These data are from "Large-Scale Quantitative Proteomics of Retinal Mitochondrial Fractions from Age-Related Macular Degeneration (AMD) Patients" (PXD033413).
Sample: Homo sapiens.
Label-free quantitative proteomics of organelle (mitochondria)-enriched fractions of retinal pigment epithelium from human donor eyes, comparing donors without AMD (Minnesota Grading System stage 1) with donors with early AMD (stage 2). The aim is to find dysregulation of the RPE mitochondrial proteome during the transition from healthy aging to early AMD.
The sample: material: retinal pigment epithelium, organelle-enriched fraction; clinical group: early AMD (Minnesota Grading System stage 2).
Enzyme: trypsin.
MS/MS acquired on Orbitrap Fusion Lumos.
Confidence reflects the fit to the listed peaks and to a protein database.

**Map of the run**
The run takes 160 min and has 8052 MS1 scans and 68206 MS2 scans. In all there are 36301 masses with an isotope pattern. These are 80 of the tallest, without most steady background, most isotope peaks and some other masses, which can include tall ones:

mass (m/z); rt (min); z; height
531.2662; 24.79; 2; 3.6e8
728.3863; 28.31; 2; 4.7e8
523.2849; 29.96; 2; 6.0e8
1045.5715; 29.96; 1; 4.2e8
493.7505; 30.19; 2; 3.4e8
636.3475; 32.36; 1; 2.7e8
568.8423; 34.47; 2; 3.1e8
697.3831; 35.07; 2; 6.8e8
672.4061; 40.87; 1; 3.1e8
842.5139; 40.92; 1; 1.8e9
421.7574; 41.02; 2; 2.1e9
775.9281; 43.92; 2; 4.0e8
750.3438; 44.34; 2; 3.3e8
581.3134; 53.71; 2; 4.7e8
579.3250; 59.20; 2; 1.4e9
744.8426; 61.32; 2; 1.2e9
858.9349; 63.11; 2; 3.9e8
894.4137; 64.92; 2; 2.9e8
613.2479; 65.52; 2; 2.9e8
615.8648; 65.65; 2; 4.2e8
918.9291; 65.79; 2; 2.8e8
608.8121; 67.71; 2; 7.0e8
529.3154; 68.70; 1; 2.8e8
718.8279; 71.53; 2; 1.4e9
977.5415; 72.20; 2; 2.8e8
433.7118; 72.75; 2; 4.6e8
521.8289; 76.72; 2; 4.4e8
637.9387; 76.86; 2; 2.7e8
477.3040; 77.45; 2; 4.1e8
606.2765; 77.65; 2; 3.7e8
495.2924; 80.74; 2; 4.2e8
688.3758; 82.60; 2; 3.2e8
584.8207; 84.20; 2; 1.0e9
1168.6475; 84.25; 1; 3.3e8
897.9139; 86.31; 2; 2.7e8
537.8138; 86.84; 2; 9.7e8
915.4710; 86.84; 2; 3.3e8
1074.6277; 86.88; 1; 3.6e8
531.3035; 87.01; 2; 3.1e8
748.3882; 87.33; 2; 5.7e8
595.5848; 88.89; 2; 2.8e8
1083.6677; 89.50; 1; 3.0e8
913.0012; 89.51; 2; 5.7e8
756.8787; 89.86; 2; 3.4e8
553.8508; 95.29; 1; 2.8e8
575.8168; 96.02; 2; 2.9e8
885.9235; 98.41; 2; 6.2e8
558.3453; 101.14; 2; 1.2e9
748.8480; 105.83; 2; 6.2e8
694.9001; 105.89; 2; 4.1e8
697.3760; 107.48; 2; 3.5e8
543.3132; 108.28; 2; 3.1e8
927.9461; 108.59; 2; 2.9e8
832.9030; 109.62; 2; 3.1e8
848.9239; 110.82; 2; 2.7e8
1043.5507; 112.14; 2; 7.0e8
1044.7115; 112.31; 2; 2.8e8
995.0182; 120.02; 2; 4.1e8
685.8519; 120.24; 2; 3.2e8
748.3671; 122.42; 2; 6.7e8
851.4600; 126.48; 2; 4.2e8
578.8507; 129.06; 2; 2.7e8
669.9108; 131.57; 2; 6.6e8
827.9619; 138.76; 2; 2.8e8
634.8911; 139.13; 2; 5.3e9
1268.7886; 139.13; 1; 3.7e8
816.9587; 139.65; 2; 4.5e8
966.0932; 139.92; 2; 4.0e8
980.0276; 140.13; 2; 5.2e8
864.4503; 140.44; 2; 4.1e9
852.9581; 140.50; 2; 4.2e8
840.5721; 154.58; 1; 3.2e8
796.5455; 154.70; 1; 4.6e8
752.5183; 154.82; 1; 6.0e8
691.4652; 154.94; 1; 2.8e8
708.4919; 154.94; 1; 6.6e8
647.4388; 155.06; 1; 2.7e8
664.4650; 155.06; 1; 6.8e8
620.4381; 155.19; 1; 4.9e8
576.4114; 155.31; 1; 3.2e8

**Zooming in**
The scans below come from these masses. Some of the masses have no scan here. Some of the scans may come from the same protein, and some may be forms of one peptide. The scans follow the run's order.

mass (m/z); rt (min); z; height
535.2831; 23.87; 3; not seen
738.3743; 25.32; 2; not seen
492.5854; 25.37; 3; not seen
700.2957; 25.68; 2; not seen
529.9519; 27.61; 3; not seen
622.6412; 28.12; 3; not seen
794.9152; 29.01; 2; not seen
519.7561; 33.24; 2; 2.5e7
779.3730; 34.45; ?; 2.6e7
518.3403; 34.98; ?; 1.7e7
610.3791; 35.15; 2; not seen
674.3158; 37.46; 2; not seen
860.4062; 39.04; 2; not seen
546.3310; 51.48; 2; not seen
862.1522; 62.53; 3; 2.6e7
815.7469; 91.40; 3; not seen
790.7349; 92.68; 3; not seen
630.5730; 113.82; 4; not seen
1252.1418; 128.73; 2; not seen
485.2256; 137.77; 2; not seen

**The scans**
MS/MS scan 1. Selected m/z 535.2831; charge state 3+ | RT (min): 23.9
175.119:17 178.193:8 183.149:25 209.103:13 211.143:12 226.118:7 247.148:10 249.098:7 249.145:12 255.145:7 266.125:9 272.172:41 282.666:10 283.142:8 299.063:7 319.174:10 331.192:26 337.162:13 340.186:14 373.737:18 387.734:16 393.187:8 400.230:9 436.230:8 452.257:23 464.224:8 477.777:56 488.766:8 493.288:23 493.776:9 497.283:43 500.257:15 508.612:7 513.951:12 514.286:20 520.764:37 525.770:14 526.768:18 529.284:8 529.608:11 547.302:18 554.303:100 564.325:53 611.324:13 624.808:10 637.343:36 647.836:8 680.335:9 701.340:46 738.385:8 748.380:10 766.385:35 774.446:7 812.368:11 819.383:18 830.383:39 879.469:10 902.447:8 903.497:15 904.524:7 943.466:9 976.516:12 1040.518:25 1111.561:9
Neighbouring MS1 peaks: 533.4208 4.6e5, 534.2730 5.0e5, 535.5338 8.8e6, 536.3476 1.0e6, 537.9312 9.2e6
Fragment annotation: 175.12 (y1 +R), 272.17 (y2 +P), 400.23 (y3 +Q), 497.28 (y4 +P), 249.15 (y4++), 554.30 (y5 +G), 701.34 (y6 +M(+15.99)), 830.38 (y7 +E), 943.47 (y8 +L), 1040.52 (y9 +P), 520.76 (y9++), 1111.56 (y10 +A), 624.81 (y11++ +H), 493.29 (b4), 247.15 (b4++), 564.33 (b5 +A), 282.67 (b5++), 331.19 (b6++ +P), 387.73 (b7++ +L), 903.50 (b8 +E), 452.26 (b8++), 525.77 (b9++ +M(+15.99)), 255.15 (y2-NH3), 637.34 (y6-CH4SO), 766.39 (y7-CH4SO), 812.37 (y7-H2O), 879.47 (y8-CH4SO), 976.52 (y9-CH4SO), 488.77 (y9-CH4SO++), 211.14 (b2-NH3), 547.30 (b5-NH3), 513.95 (prec-CH4SO+++), 529.28 (prec-H2O+++), 529.61 (prec-NH3+++), 209.10 (int(HA)), 226.12 (int(PQ)), 266.13 (int(QH)), 283.14 (int(GPQ)), 337.16 (int(QHA)), 340.19 (int(PLE)), 436.23 (int(VQHA)), 514.29 (prec-CH4SO+++ 13C)
Putative peptide: KVQHAPLEM(+15.99)GPQPR, 99%
From: S-arrestin (SAG, P10523)

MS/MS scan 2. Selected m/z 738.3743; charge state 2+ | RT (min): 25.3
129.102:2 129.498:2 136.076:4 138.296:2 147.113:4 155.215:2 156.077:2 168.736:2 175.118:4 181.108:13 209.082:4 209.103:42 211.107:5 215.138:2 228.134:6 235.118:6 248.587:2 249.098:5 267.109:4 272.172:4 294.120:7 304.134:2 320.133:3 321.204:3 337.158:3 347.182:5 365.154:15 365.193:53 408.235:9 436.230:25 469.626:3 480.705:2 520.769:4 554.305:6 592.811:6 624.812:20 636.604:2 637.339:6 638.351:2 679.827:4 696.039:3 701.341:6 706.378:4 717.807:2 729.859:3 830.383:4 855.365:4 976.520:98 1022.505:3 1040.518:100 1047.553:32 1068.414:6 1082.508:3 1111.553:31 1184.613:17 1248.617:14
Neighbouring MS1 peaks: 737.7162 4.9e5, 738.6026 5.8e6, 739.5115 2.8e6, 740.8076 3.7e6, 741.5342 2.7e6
Against scan 1, the neutral mass is about 128.09 Da lighter. Recurring here: that scan's y1, y2, y5, y6, y7, y9, y10 and y11++. Moved by the same mass: that scan's b4 to 365.19 (b3 here), b5 to 436.23 (b4 here).
Fragment annotation: 175.12 (y1 +R), 272.17 (y2 +P), 554.31 (y5 +GPQ), 701.34 (y6 +M(+15.99)), 830.38 (y7 +E), 1040.52 (y9 +PL), 1111.55 (y10 +A), 1248.62 (y11 +H), 624.81 (y11++), 228.13 (b2 +VQ), 365.19 (b3 +H), 436.23 (b4 +A), 637.34 (y6-CH4SO), 976.52 (y9-CH4SO), 1022.51 (y9-H2O), 1047.55 (y10-CH4SO), 1184.61 (y11-CH4SO), 592.81 (y11-CH4SO++), 211.11 (b2-NH3), 347.18 (b3-H2O), 408.24 (a4), 706.38 (prec-CH4SO++), 729.86 (prec-NH3++), 181.11 (int(HA-CO)), 209.10 (int(HA))
Putative peptide: VQHAPLEM(+15.99)GPQPR, 99%
From: S-arrestin (SAG, P10523)

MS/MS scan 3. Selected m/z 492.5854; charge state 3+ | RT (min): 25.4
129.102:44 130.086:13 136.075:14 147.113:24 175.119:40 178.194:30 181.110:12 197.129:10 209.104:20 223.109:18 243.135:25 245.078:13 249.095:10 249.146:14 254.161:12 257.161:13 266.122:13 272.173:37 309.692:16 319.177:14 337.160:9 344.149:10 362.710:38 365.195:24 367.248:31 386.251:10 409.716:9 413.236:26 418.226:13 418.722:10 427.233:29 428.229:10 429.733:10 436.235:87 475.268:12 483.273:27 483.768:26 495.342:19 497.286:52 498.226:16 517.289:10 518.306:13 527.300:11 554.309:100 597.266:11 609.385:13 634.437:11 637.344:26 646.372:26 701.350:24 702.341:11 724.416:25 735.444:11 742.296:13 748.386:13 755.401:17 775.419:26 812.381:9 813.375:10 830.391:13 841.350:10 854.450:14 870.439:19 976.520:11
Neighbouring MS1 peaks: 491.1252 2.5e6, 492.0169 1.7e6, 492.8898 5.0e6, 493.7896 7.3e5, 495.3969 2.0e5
The same neutral mass as scan 2, at another charge and at about the same time. Recurring here: scan 2's b3, b4, y1, y2, y5, y6 and y7.
Fragment annotation: 175.12 (y1 +R), 272.17 (y2 +P), 497.29 (y4 +PQ), 249.15 (y4++), 554.31 (y5 +G), 701.35 (y6 +M(+15.99)), 830.39 (y7 +E), 365.20 (b3 +VQH), 436.24 (b4 +A), 646.37 (b6 +PL), 775.42 (b7 +E), 254.16 (y2-H2O), 637.34 (y6-CH4SO), 812.38 (y7-H2O), 813.38 (y7-NH3), 418.23 (b4-H2O)
Putative peptide: VQHAPLEM(+15.99)GPQPR, 99%
From: S-arrestin (SAG, P10523)

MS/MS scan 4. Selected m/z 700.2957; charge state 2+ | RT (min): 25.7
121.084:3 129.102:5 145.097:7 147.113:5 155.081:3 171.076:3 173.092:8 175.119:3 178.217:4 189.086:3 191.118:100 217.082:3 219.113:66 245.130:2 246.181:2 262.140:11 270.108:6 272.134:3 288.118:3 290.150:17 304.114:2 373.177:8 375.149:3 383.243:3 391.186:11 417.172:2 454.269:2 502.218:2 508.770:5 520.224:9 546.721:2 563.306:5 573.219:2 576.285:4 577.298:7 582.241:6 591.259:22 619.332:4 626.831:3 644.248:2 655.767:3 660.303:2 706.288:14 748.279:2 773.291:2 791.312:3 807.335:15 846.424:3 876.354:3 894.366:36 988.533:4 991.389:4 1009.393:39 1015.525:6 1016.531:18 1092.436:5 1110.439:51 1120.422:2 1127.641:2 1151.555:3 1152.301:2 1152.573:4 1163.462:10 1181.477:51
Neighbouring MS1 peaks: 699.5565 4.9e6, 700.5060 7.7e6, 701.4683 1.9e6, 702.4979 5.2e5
Fragment annotation: 147.11 (y1 +K), 262.14 (y2 +D), 391.19 (y3 +E), 520.22 (y4 +E), 591.26 (y5 +A), 706.29 (y6 +D), 807.34 (y7 +T), 894.37 (y8 +S), 1110.44 (y10 +TD), 1181.48 (y11 +A), 219.11 (b2 +AF), 290.15 (b3 +A), 129.10 (y1-H2O), 502.22 (y4-H2O), 876.35 (y8-H2O), 1092.44 (y10-H2O), 546.72 (y10-H2O++), 1163.46 (y11-H2O), 582.24 (y11-H2O++), 655.77 (y12-H2O++), 791.31 (b8-H2O), 191.12 (a2), 145.10 (int(AT-CO)), 155.08 (int(AT-H2O)), 171.08 (int(ST-H2O)), 173.09 (int(AT)), 189.09 (int(ST)), 217.08 (int(TD)), 270.11 (int(ATD-H2O)), 288.12 (int(ATD)), 304.11 (int(TDS)), 375.15 (int(ATDS))
Putative peptide: AFATDSTDAEEDK, 99%
From: S-arrestin (SAG, P10523)

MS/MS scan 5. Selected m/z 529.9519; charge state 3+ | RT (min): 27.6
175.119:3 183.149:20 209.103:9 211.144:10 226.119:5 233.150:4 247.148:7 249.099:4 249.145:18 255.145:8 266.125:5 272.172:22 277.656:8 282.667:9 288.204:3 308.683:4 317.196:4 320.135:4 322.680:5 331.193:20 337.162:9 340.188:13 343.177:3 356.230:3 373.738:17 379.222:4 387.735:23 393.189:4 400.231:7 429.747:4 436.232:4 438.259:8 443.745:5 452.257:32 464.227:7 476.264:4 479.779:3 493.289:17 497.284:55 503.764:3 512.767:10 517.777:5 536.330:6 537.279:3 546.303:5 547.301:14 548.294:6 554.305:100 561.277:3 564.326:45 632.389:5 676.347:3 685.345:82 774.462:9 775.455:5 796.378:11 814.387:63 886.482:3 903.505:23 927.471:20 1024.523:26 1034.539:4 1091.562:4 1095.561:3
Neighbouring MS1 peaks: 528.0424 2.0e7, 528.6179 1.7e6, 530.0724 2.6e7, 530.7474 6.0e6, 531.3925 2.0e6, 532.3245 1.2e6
Relative to scan 1, the neutral mass is about 15.99 Da lighter. Shared peaks include that scan's b8, b8++, y1, y2, y3, y4, y4++ and y5. Shifted by that mass, divided by the ion's charge: scan 1's b9++ to 517.78, y6 to 685.35, y7 to 814.39, y8 to 927.47, y9 to 1024.52.
Fragment annotation: 175.12 (y1 +R), 272.17 (y2 +P), 400.23 (y3 +Q), 497.28 (y4 +P), 249.15 (y4++), 554.31 (y5 +G), 277.66 (y5++), 685.35 (y6 +M), 343.18 (y6++), 814.39 (y7 +E), 927.47 (y8 +L), 1024.52 (y9 +P), 512.77 (y9++), 1095.56 (y10 +A), 356.23 (b3 +KVQ), 493.29 (b4 +H), 247.15 (b4++), 564.33 (b5 +A), 282.67 (b5++), 331.19 (b6++ +P), 774.46 (b7 +L), 387.74 (b7++), 903.51 (b8 +E), 452.26 (b8++), 1034.54 (b9 +M), 517.78 (b9++), 1091.56 (b10 +G), 255.15 (y2-NH3), 537.28 (y5-NH3), 796.38 (y7-H2O), 503.76 (y9-H2O++), 211.14 (b2-NH3), 476.26 (b4-NH3), 547.30 (b5-NH3), 322.68 (b6-NH3++), 379.22 (b7-NH3++), 886.48 (b8-NH3), 443.75 (b8-NH3++), 536.33 (a5), 209.10 (int(HA)), 226.12 (int(PQ)), 266.13 (int(QH)), 337.16 (int(QHA)), 340.19 (int(PLE)), 436.23 (int(VQHA))
Putative peptide: KVQHAPLEMGPQPR, 99%
From: S-arrestin (SAG, P10523)

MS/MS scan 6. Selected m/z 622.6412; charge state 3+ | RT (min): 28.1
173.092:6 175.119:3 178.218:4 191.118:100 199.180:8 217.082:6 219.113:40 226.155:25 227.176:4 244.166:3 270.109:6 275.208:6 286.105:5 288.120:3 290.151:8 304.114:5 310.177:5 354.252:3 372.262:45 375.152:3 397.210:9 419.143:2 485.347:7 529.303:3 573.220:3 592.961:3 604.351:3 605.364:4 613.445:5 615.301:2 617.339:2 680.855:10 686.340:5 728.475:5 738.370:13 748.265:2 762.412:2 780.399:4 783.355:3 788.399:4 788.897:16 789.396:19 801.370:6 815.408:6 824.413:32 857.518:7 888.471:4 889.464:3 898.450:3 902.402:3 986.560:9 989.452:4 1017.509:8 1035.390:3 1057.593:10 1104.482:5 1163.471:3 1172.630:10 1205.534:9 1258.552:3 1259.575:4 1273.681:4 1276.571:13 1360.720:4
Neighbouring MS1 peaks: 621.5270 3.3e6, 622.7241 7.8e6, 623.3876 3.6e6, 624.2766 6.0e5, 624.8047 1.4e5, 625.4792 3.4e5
Against scan 4, the neutral mass is about 466.32 Da heavier. Shared peaks include scan 4's b2 and b3. Moved by the same mass: that scan's y1 to 613.45 (y5 here), y2 to 728.48 (y6 here), y3 to 857.52 (y7 here), y4 to 986.56 (y8 here), y5 to 1057.59 (y9 here).
Fragment annotation: 275.21 (y2 +KK), 372.26 (y3 +P), 485.35 (y4 +I), 613.45 (y5 +K), 728.48 (y6 +D), 857.52 (y7 +E), 986.56 (y8 +E), 1057.59 (y9 +A), 529.30 (y9++), 1172.63 (y10 +D), 1273.68 (y11 +T), 1360.72 (y12 +S), 680.86 (y12++), 738.37 (y13++ +D), 788.90 (y14++ +T), 824.41 (y15++ +A), 219.11 (b2 +AF), 290.15 (b3 +A), 354.25 (y3-H2O), 815.41 (y15-H2O++), 191.12 (a2), 173.09 (int(AT)), 217.08 (int(TD)), 226.16 (int(PK)), 270.11 (int(ATD-H2O)), 286.11 (int(TDS-H2O)), 288.12 (int(ATD)), 304.11 (int(TDS)), 375.15 (int(ATDS)), 419.14 (int(DSTD)), 789.40 (y14++ 13C)
Putative peptide: AFATDSTDAEEDKIPKK, 99%
From: S-arrestin (SAG, P10523)

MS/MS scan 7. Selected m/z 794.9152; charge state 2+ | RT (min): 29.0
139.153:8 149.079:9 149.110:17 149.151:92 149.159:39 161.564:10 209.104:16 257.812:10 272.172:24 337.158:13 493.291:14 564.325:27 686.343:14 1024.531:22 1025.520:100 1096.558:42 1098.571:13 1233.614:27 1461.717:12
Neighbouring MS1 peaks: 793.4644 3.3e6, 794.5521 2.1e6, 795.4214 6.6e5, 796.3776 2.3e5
Compared with scan 5, this peptide measures about 0.98 Da heavier. Shared peaks include scan 5's b4, b5 and y2. Moved by the same mass: that scan's y6 to 686.34, y9 to 1025.52, y10 to 1096.56.
Fragment annotation: 272.17 (y2 +PR), 686.34 (y6), 1025.52 (y9 +PLE), 1096.56 (y10 +A), 1233.61 (y11 +H), 493.29 (b4), 564.33 (b5 +A), 209.10 (int(HA))
Putative peptide: KVQHAPLEMGPQ(+0.98)PR, 85%
From: S-arrestin (SAG, P10523)

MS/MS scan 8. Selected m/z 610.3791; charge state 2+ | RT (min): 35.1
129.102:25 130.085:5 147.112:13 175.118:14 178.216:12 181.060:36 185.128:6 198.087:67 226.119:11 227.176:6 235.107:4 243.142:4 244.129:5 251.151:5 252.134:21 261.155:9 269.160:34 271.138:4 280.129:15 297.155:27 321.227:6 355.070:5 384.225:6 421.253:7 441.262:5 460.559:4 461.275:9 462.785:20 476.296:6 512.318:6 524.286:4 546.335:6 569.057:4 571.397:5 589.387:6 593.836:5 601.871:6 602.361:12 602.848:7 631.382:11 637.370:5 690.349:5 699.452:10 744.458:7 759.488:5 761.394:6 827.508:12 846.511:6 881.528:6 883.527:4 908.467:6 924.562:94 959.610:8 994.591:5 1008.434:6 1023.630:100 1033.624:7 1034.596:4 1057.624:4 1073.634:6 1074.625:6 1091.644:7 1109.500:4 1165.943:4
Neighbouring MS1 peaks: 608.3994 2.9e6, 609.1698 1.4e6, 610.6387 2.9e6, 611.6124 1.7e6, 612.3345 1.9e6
Fragment annotation: 147.11 (y1 +K), 261.16 (y2 +N), 461.28 (y4 +SL), 631.38 (y6 +AV), 744.46 (y7 +L), 881.53 (y8 +H), 441.26 (y8++), 994.59 (y9 +L), 1091.64 (y10 +P), 546.34 (y10++), 476.30 (b4), 589.39 (b5 +L), 759.49 (b7 +AV), 846.51 (b8 +S), 959.61 (b9 +L), 1073.63 (b10 +N), 129.10 (y1-H2O), 130.09 (y1-NH3), 244.13 (y2-NH3), 1074.63 (y10-NH3), 321.23 (b3-H2O), 601.87 (prec-NH3++)
Putative peptide: KPLHLAVSLNK, 99%
From: S-arrestin (SAG, P10523)

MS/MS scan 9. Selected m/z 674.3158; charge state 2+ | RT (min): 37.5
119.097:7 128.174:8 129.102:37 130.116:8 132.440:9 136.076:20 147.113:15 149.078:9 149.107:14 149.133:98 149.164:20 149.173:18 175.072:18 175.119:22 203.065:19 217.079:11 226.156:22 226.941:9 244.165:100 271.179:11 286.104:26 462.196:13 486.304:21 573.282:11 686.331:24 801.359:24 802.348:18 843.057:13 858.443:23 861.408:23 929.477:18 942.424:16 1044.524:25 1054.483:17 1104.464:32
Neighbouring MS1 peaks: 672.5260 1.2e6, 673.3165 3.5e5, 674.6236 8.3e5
Fragment annotation: 147.11 (y1 +K), 244.17 (y2 +P), 858.44 (y7), 929.48 (y8 +A), 1044.52 (y9 +D), 573.28 (y10++ +T), 203.07 (b2 +DS), 1104.46 (b10), 129.10 (y1-H2O), 226.16 (y2-H2O), 286.10 (b3-H2O), 175.07 (a2)
Putative peptide: DSTDAEEDKIPK, 99%
From: S-arrestin (SAG, P10523)

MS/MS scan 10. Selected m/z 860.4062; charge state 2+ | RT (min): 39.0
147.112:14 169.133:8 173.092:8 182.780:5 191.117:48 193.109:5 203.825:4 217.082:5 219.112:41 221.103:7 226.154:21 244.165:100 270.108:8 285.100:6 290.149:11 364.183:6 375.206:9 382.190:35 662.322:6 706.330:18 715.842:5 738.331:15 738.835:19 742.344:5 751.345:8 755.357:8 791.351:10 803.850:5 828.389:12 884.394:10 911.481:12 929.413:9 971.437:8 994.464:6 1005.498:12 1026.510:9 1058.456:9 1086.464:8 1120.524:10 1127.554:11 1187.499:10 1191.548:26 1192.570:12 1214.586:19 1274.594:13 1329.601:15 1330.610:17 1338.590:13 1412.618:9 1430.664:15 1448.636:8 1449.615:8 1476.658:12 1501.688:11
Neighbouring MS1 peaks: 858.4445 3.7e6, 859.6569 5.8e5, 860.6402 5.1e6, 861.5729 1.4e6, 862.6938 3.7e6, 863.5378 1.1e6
Compared with scan 6, the neutral mass is about 146.10 Da lighter. Recurring here: that scan's b2 and b3. Shifted by that mass, divided by the ion's charge: scan 6's y9 to 911.48 (y8 here), y10 to 1026.51 (y9 here), y11 to 1127.55 (y10 here), y14++ to 715.84 (y13++ here), y15++ to 751.35 (y14++ here).
Fragment annotation: 147.11 (y1 +K), 244.17 (y2 +P), 911.48 (y8), 1026.51 (y9 +D), 1127.55 (y10 +T), 1214.59 (y11 +S), 1329.60 (y12 +D), 1430.66 (y13 +T), 715.84 (y13++), 1501.69 (y14 +A), 751.35 (y14++), 219.11 (b2 +AF), 290.15 (b3 +A), 1476.66 (b14), 738.84 (b14++), 226.15 (y2-H2O), 742.34 (y14-H2O++), 191.12 (a2), 173.09 (int(AT)), 217.08 (int(TD)), 1330.61 (y12 13C)
Putative peptide: AFATDSTDAEED(-18.01)KIPK, 60%; or AFATDSTDAE(-18.01)EDKIPK, 15%; or AFATDSTDAEE(-18.01)DKIPK, 15%
The peaks do not settle the modification site.
From: S-arrestin (SAG, P10523)

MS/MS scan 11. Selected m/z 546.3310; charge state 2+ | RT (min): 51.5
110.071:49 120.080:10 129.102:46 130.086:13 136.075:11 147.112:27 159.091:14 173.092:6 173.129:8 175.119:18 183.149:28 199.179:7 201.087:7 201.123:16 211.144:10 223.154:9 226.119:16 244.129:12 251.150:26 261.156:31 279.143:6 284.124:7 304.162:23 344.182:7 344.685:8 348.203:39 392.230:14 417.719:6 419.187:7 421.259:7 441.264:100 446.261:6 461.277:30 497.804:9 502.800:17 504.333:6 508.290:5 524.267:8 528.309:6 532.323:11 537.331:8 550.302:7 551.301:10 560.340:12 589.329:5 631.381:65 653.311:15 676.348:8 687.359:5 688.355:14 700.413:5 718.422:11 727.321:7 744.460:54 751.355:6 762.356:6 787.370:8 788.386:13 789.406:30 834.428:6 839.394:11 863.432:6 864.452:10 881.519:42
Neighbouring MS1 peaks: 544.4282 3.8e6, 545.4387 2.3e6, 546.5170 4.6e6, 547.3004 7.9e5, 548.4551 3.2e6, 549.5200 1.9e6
Relative to scan 8, this peptide measures about 128.10 Da lighter. The peaks in common include that scan's y1, y2, y7, y8 and y8++. Moved by the same mass: that scan's b4 to 348.20 (b3 here), b8 to 718.42 (b7 here).
Fragment annotation: 147.11 (y1 +K), 261.16 (y2 +N), 560.34 (y5 +VSL), 744.46 (y7 +LA), 881.52 (y8 +H), 441.26 (y8++), 497.80 (y9++ +L), 211.14 (b2 +PL), 348.20 (b3 +H), 532.32 (b5 +LA), 718.42 (b7 +VS), 129.10 (y1-H2O), 130.09 (y1-NH3), 244.13 (y2-NH3), 700.41 (b7-H2O), 183.15 (a2), 537.33 (prec-H2O++), 173.13 (int(SL-CO)), 201.12 (int(SL)), 223.15 (int(LH-CO)), 251.15 (int(LH)), 110.07 (immonium H)
Putative peptide: PLHLAVSLNK, 99%
From: S-arrestin (SAG, P10523)

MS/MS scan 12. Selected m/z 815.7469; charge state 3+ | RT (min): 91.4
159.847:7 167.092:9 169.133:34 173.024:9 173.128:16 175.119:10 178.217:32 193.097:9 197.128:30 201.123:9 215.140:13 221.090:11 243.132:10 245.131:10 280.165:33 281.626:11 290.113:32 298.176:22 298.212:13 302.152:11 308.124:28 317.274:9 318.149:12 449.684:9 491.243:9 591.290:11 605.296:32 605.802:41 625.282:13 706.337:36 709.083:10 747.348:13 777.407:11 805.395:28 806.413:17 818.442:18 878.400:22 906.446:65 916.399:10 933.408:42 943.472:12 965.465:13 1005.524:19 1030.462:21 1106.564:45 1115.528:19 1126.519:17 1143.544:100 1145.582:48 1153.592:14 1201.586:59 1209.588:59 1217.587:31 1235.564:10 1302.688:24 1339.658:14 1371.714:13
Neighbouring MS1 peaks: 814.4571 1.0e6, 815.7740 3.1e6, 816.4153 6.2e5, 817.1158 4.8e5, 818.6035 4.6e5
Fragment annotation: 491.24 (y4), 605.30 (y5 +N), 706.34 (y6 +T), 805.40 (y7 +V), 906.45 (y8 +T), 1005.52 (y9 +V), 1106.56 (y10 +T), 1302.69 (y12 +PV), 243.13 (b2 +EI), 747.35 (b5 +YFH(+57.02)), 933.41 (b7 +GE), 1030.46 (b8 +P), 1143.54 (b9 +I), 1339.66 (b11 +PV), 215.14 (a2), 280.17 (int(PVT-H2O)), 298.18 (int(PVT))
Putative peptide: EIYFH(+57.02)GEPIPVTVTVTNNTEK, 65%
From: S-arrestin (SAG, P10523), if the peptide is right

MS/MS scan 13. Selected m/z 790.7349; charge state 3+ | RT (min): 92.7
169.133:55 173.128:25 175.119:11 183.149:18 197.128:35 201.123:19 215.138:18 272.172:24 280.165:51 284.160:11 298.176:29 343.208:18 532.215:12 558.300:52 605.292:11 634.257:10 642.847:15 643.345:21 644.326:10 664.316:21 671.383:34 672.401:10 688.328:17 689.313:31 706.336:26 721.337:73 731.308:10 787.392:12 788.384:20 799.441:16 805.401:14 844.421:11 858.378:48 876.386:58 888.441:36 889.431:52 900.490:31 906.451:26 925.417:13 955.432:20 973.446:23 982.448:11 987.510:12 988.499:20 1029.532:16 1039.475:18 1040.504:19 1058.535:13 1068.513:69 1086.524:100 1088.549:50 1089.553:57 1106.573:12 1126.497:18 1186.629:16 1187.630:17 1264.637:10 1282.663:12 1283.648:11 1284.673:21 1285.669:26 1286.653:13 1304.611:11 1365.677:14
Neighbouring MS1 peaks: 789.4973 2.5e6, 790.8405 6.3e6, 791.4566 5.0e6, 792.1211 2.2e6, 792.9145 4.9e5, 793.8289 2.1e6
Fragment annotation: 605.29 (y5), 706.34 (y6 +T), 805.40 (y7 +V), 888.44 (y8 +T(-18.01)), 987.51 (y9 +V), 1088.55 (y10 +T), 1187.63 (y11 +V), 1284.67 (y12 +P), 642.85 (y12++), 876.39 (b7), 973.45 (b8 +P), 1086.52 (b9 +I), 1282.66 (b11 +PV), 688.33 (y6-H2O), 689.31 (y6-NH3), 787.39 (y7-H2O), 788.38 (y7-NH3), 858.38 (b7-H2O), 955.43 (b8-H2O), 1068.51 (b9-H2O), 1264.64 (b11-H2O), 1365.68 (b12-H2O), 988.50 (b18-H2O++), 215.14 (a2), 1058.54 (a9), 169.13 (int(PV-CO)), 173.13 (int(VT-CO)), 197.13 (int(PV)), 201.12 (int(VT)), 280.17 (int(PVT-H2O)), 284.16 (int(TVT(-18.01))), 298.18 (int(PVT)), 643.35 (y12++ 13C), 1089.55 (y10 13C), 1285.67 (y12 13C)
Putative peptide: EIYFHGEPIPVTVT(-18.01)VTNNTEK, 85%
From: S-arrestin (SAG, P10523)

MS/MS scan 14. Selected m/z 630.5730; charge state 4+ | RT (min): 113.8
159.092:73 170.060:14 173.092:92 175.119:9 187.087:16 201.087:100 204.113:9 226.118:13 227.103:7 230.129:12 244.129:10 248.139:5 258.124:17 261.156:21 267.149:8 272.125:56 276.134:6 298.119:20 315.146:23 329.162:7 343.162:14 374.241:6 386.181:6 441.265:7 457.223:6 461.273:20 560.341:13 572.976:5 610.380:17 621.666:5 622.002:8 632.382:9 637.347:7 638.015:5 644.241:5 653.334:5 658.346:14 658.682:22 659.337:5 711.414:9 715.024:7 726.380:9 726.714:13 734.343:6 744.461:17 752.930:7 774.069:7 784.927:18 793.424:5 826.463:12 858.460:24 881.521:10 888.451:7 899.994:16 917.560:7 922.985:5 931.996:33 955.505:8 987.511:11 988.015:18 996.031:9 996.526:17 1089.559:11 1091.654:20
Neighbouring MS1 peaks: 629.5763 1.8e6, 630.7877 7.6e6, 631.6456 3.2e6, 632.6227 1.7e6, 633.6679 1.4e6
Compared with scan 8, the neutral mass is about 1299.52 Da heavier. Shared peaks include scan 8's y2, y4, y7, y8, y8++ and y10.
Fragment annotation: 261.16 (y2 +NK), 374.24 (y3 +L), 461.27 (y4 +S), 560.34 (y5 +V), 744.46 (y7 +LA), 881.52 (y8 +H), 441.27 (y8++), 1091.65 (y10 +PL), 610.38 (y11++ +K), 711.41 (y13++ +SD), 784.93 (y14++ +M(+15.99)), 858.46 (y15++ +F), 932.00 (y16++ +F), 621.67 (y16+++), 996.03 (y17++ +Q), 726.38 (y18+++ +W), 201.09 (b2 +AE), 272.13 (b3 +A), 343.16 (b4 +A), 752.93 (y14-CH4SO++), 826.46 (y15-CH4SO++), 899.99 (y16-CH4SO++), 922.99 (y16-H2O++), 987.51 (y17-NH3++), 173.09 (a2), 244.13 (a3), 230.13 (int(AW-CO)), 248.14 (int(QF-CO)), 258.12 (int(AW)), 276.13 (int(QF)), 315.15 (int(WQ)), 329.16 (int(AAW)), 386.18 (int(AWQ)), 457.22 (int(AAWQ)), 159.09 (immonium W), 622.00 (y16+++ 13C), 726.71 (y18+++ 13C), 988.02 (y17-NH3++ 13C), 996.53 (y17++ 13C)
Putative peptide: AEAAWQFFM(+15.99)SDKPLHLAVSLNK, 99%
From: S-arrestin (SAG, P10523)

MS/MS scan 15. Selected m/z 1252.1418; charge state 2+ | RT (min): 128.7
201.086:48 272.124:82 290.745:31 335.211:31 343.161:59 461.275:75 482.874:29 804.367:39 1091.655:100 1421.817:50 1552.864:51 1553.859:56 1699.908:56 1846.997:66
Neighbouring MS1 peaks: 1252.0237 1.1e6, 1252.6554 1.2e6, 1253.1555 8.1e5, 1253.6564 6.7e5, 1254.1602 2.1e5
Relative to scan 14, the neutral mass is about 15.99 Da lighter. Recurring here: that scan's b2, b3, b4, y4 and y10.
Fragment annotation: 461.28 (y4), 1091.66 (y10), 1421.82 (y13 +SDK), 1552.86 (y14 +M), 1699.91 (y15 +F), 1847.00 (y16 +F), 201.09 (b2 +AE), 272.12 (b3 +A), 343.16 (b4 +A), 804.37 (b7 +WQF), 1553.86 (y14 13C)
Putative peptide: AEAAWQFFMSDKPLHLAVSLNK, 90%
From: S-arrestin (SAG, P10523)

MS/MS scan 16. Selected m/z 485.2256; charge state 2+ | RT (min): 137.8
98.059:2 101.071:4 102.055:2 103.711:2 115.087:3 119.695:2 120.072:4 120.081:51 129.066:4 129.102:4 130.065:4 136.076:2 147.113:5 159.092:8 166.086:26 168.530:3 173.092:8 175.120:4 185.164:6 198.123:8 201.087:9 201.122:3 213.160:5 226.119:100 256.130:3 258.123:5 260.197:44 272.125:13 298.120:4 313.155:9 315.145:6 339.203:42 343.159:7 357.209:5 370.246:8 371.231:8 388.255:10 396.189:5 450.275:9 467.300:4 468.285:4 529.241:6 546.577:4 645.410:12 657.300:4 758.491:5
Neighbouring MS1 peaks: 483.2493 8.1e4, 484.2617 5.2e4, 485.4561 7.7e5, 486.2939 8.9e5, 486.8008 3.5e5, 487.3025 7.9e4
Against scan 15, this peptide measures about 1533.83 Da lighter. Recurring here: that scan's b2, b3 and b4. Shifted by that mass: scan 15's y16 to 313.16 (y2 here).
Fragment annotation: 166.09 (y1 +F), 313.16 (y2 +F), 201.09 (b2 +AE), 272.13 (b3 +A), 343.16 (b4 +A), 529.24 (b5 +W), 657.30 (b6 +Q), 173.09 (a2), 101.07 (immonium Q), 102.06 (immonium E), 120.08 (immonium F), 159.09 (immonium W)
Putative peptide: AEAAWQFF, 99%
From: S-arrestin (SAG, P10523)

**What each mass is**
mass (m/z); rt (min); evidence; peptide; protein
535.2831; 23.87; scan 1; KVQHAPLEM(+15.99)GPQPR; SAG
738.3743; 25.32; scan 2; VQHAPLEM(+15.99)GPQPR; SAG
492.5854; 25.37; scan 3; VQHAPLEM(+15.99)GPQPR; SAG
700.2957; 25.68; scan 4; AFATDSTDAEEDK; SAG
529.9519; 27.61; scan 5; KVQHAPLEMGPQPR; SAG
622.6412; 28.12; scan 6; AFATDSTDAEEDKIPKK; SAG
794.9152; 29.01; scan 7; KVQHAPLEMGPQ(+0.98)PR; SAG
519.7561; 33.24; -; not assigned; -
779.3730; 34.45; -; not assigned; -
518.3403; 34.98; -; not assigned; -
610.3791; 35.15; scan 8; KPLHLAVSLNK; SAG
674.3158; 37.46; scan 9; DSTDAEEDKIPK; SAG
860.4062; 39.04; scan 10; AFATDSTDAEED(-18.01)KIPK (site uncertain); SAG
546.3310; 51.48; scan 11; PLHLAVSLNK; SAG
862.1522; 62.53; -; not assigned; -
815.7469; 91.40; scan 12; EIYFH(+57.02)GEPIPVTVTVTNNTEK (uncertain); SAG, if the peptide is right
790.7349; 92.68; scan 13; EIYFHGEPIPVTVT(-18.01)VTNNTEK; SAG
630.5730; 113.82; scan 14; AEAAWQFFM(+15.99)SDKPLHLAVSLNK; SAG
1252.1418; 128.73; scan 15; AEAAWQFFMSDKPLHLAVSLNK; SAG
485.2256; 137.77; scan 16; AEAAWQFF; SAG

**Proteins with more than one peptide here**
- Scans 1, 2, 3, 4, 5, 6, 7, 8, 9, 10, 11, 13, 14, 15 and 16: 11 peptides of S-arrestin (SAG, P10523). These scans cover residues 155-171 and 180-236 of its 405 residues. Scan 12 may belong here too.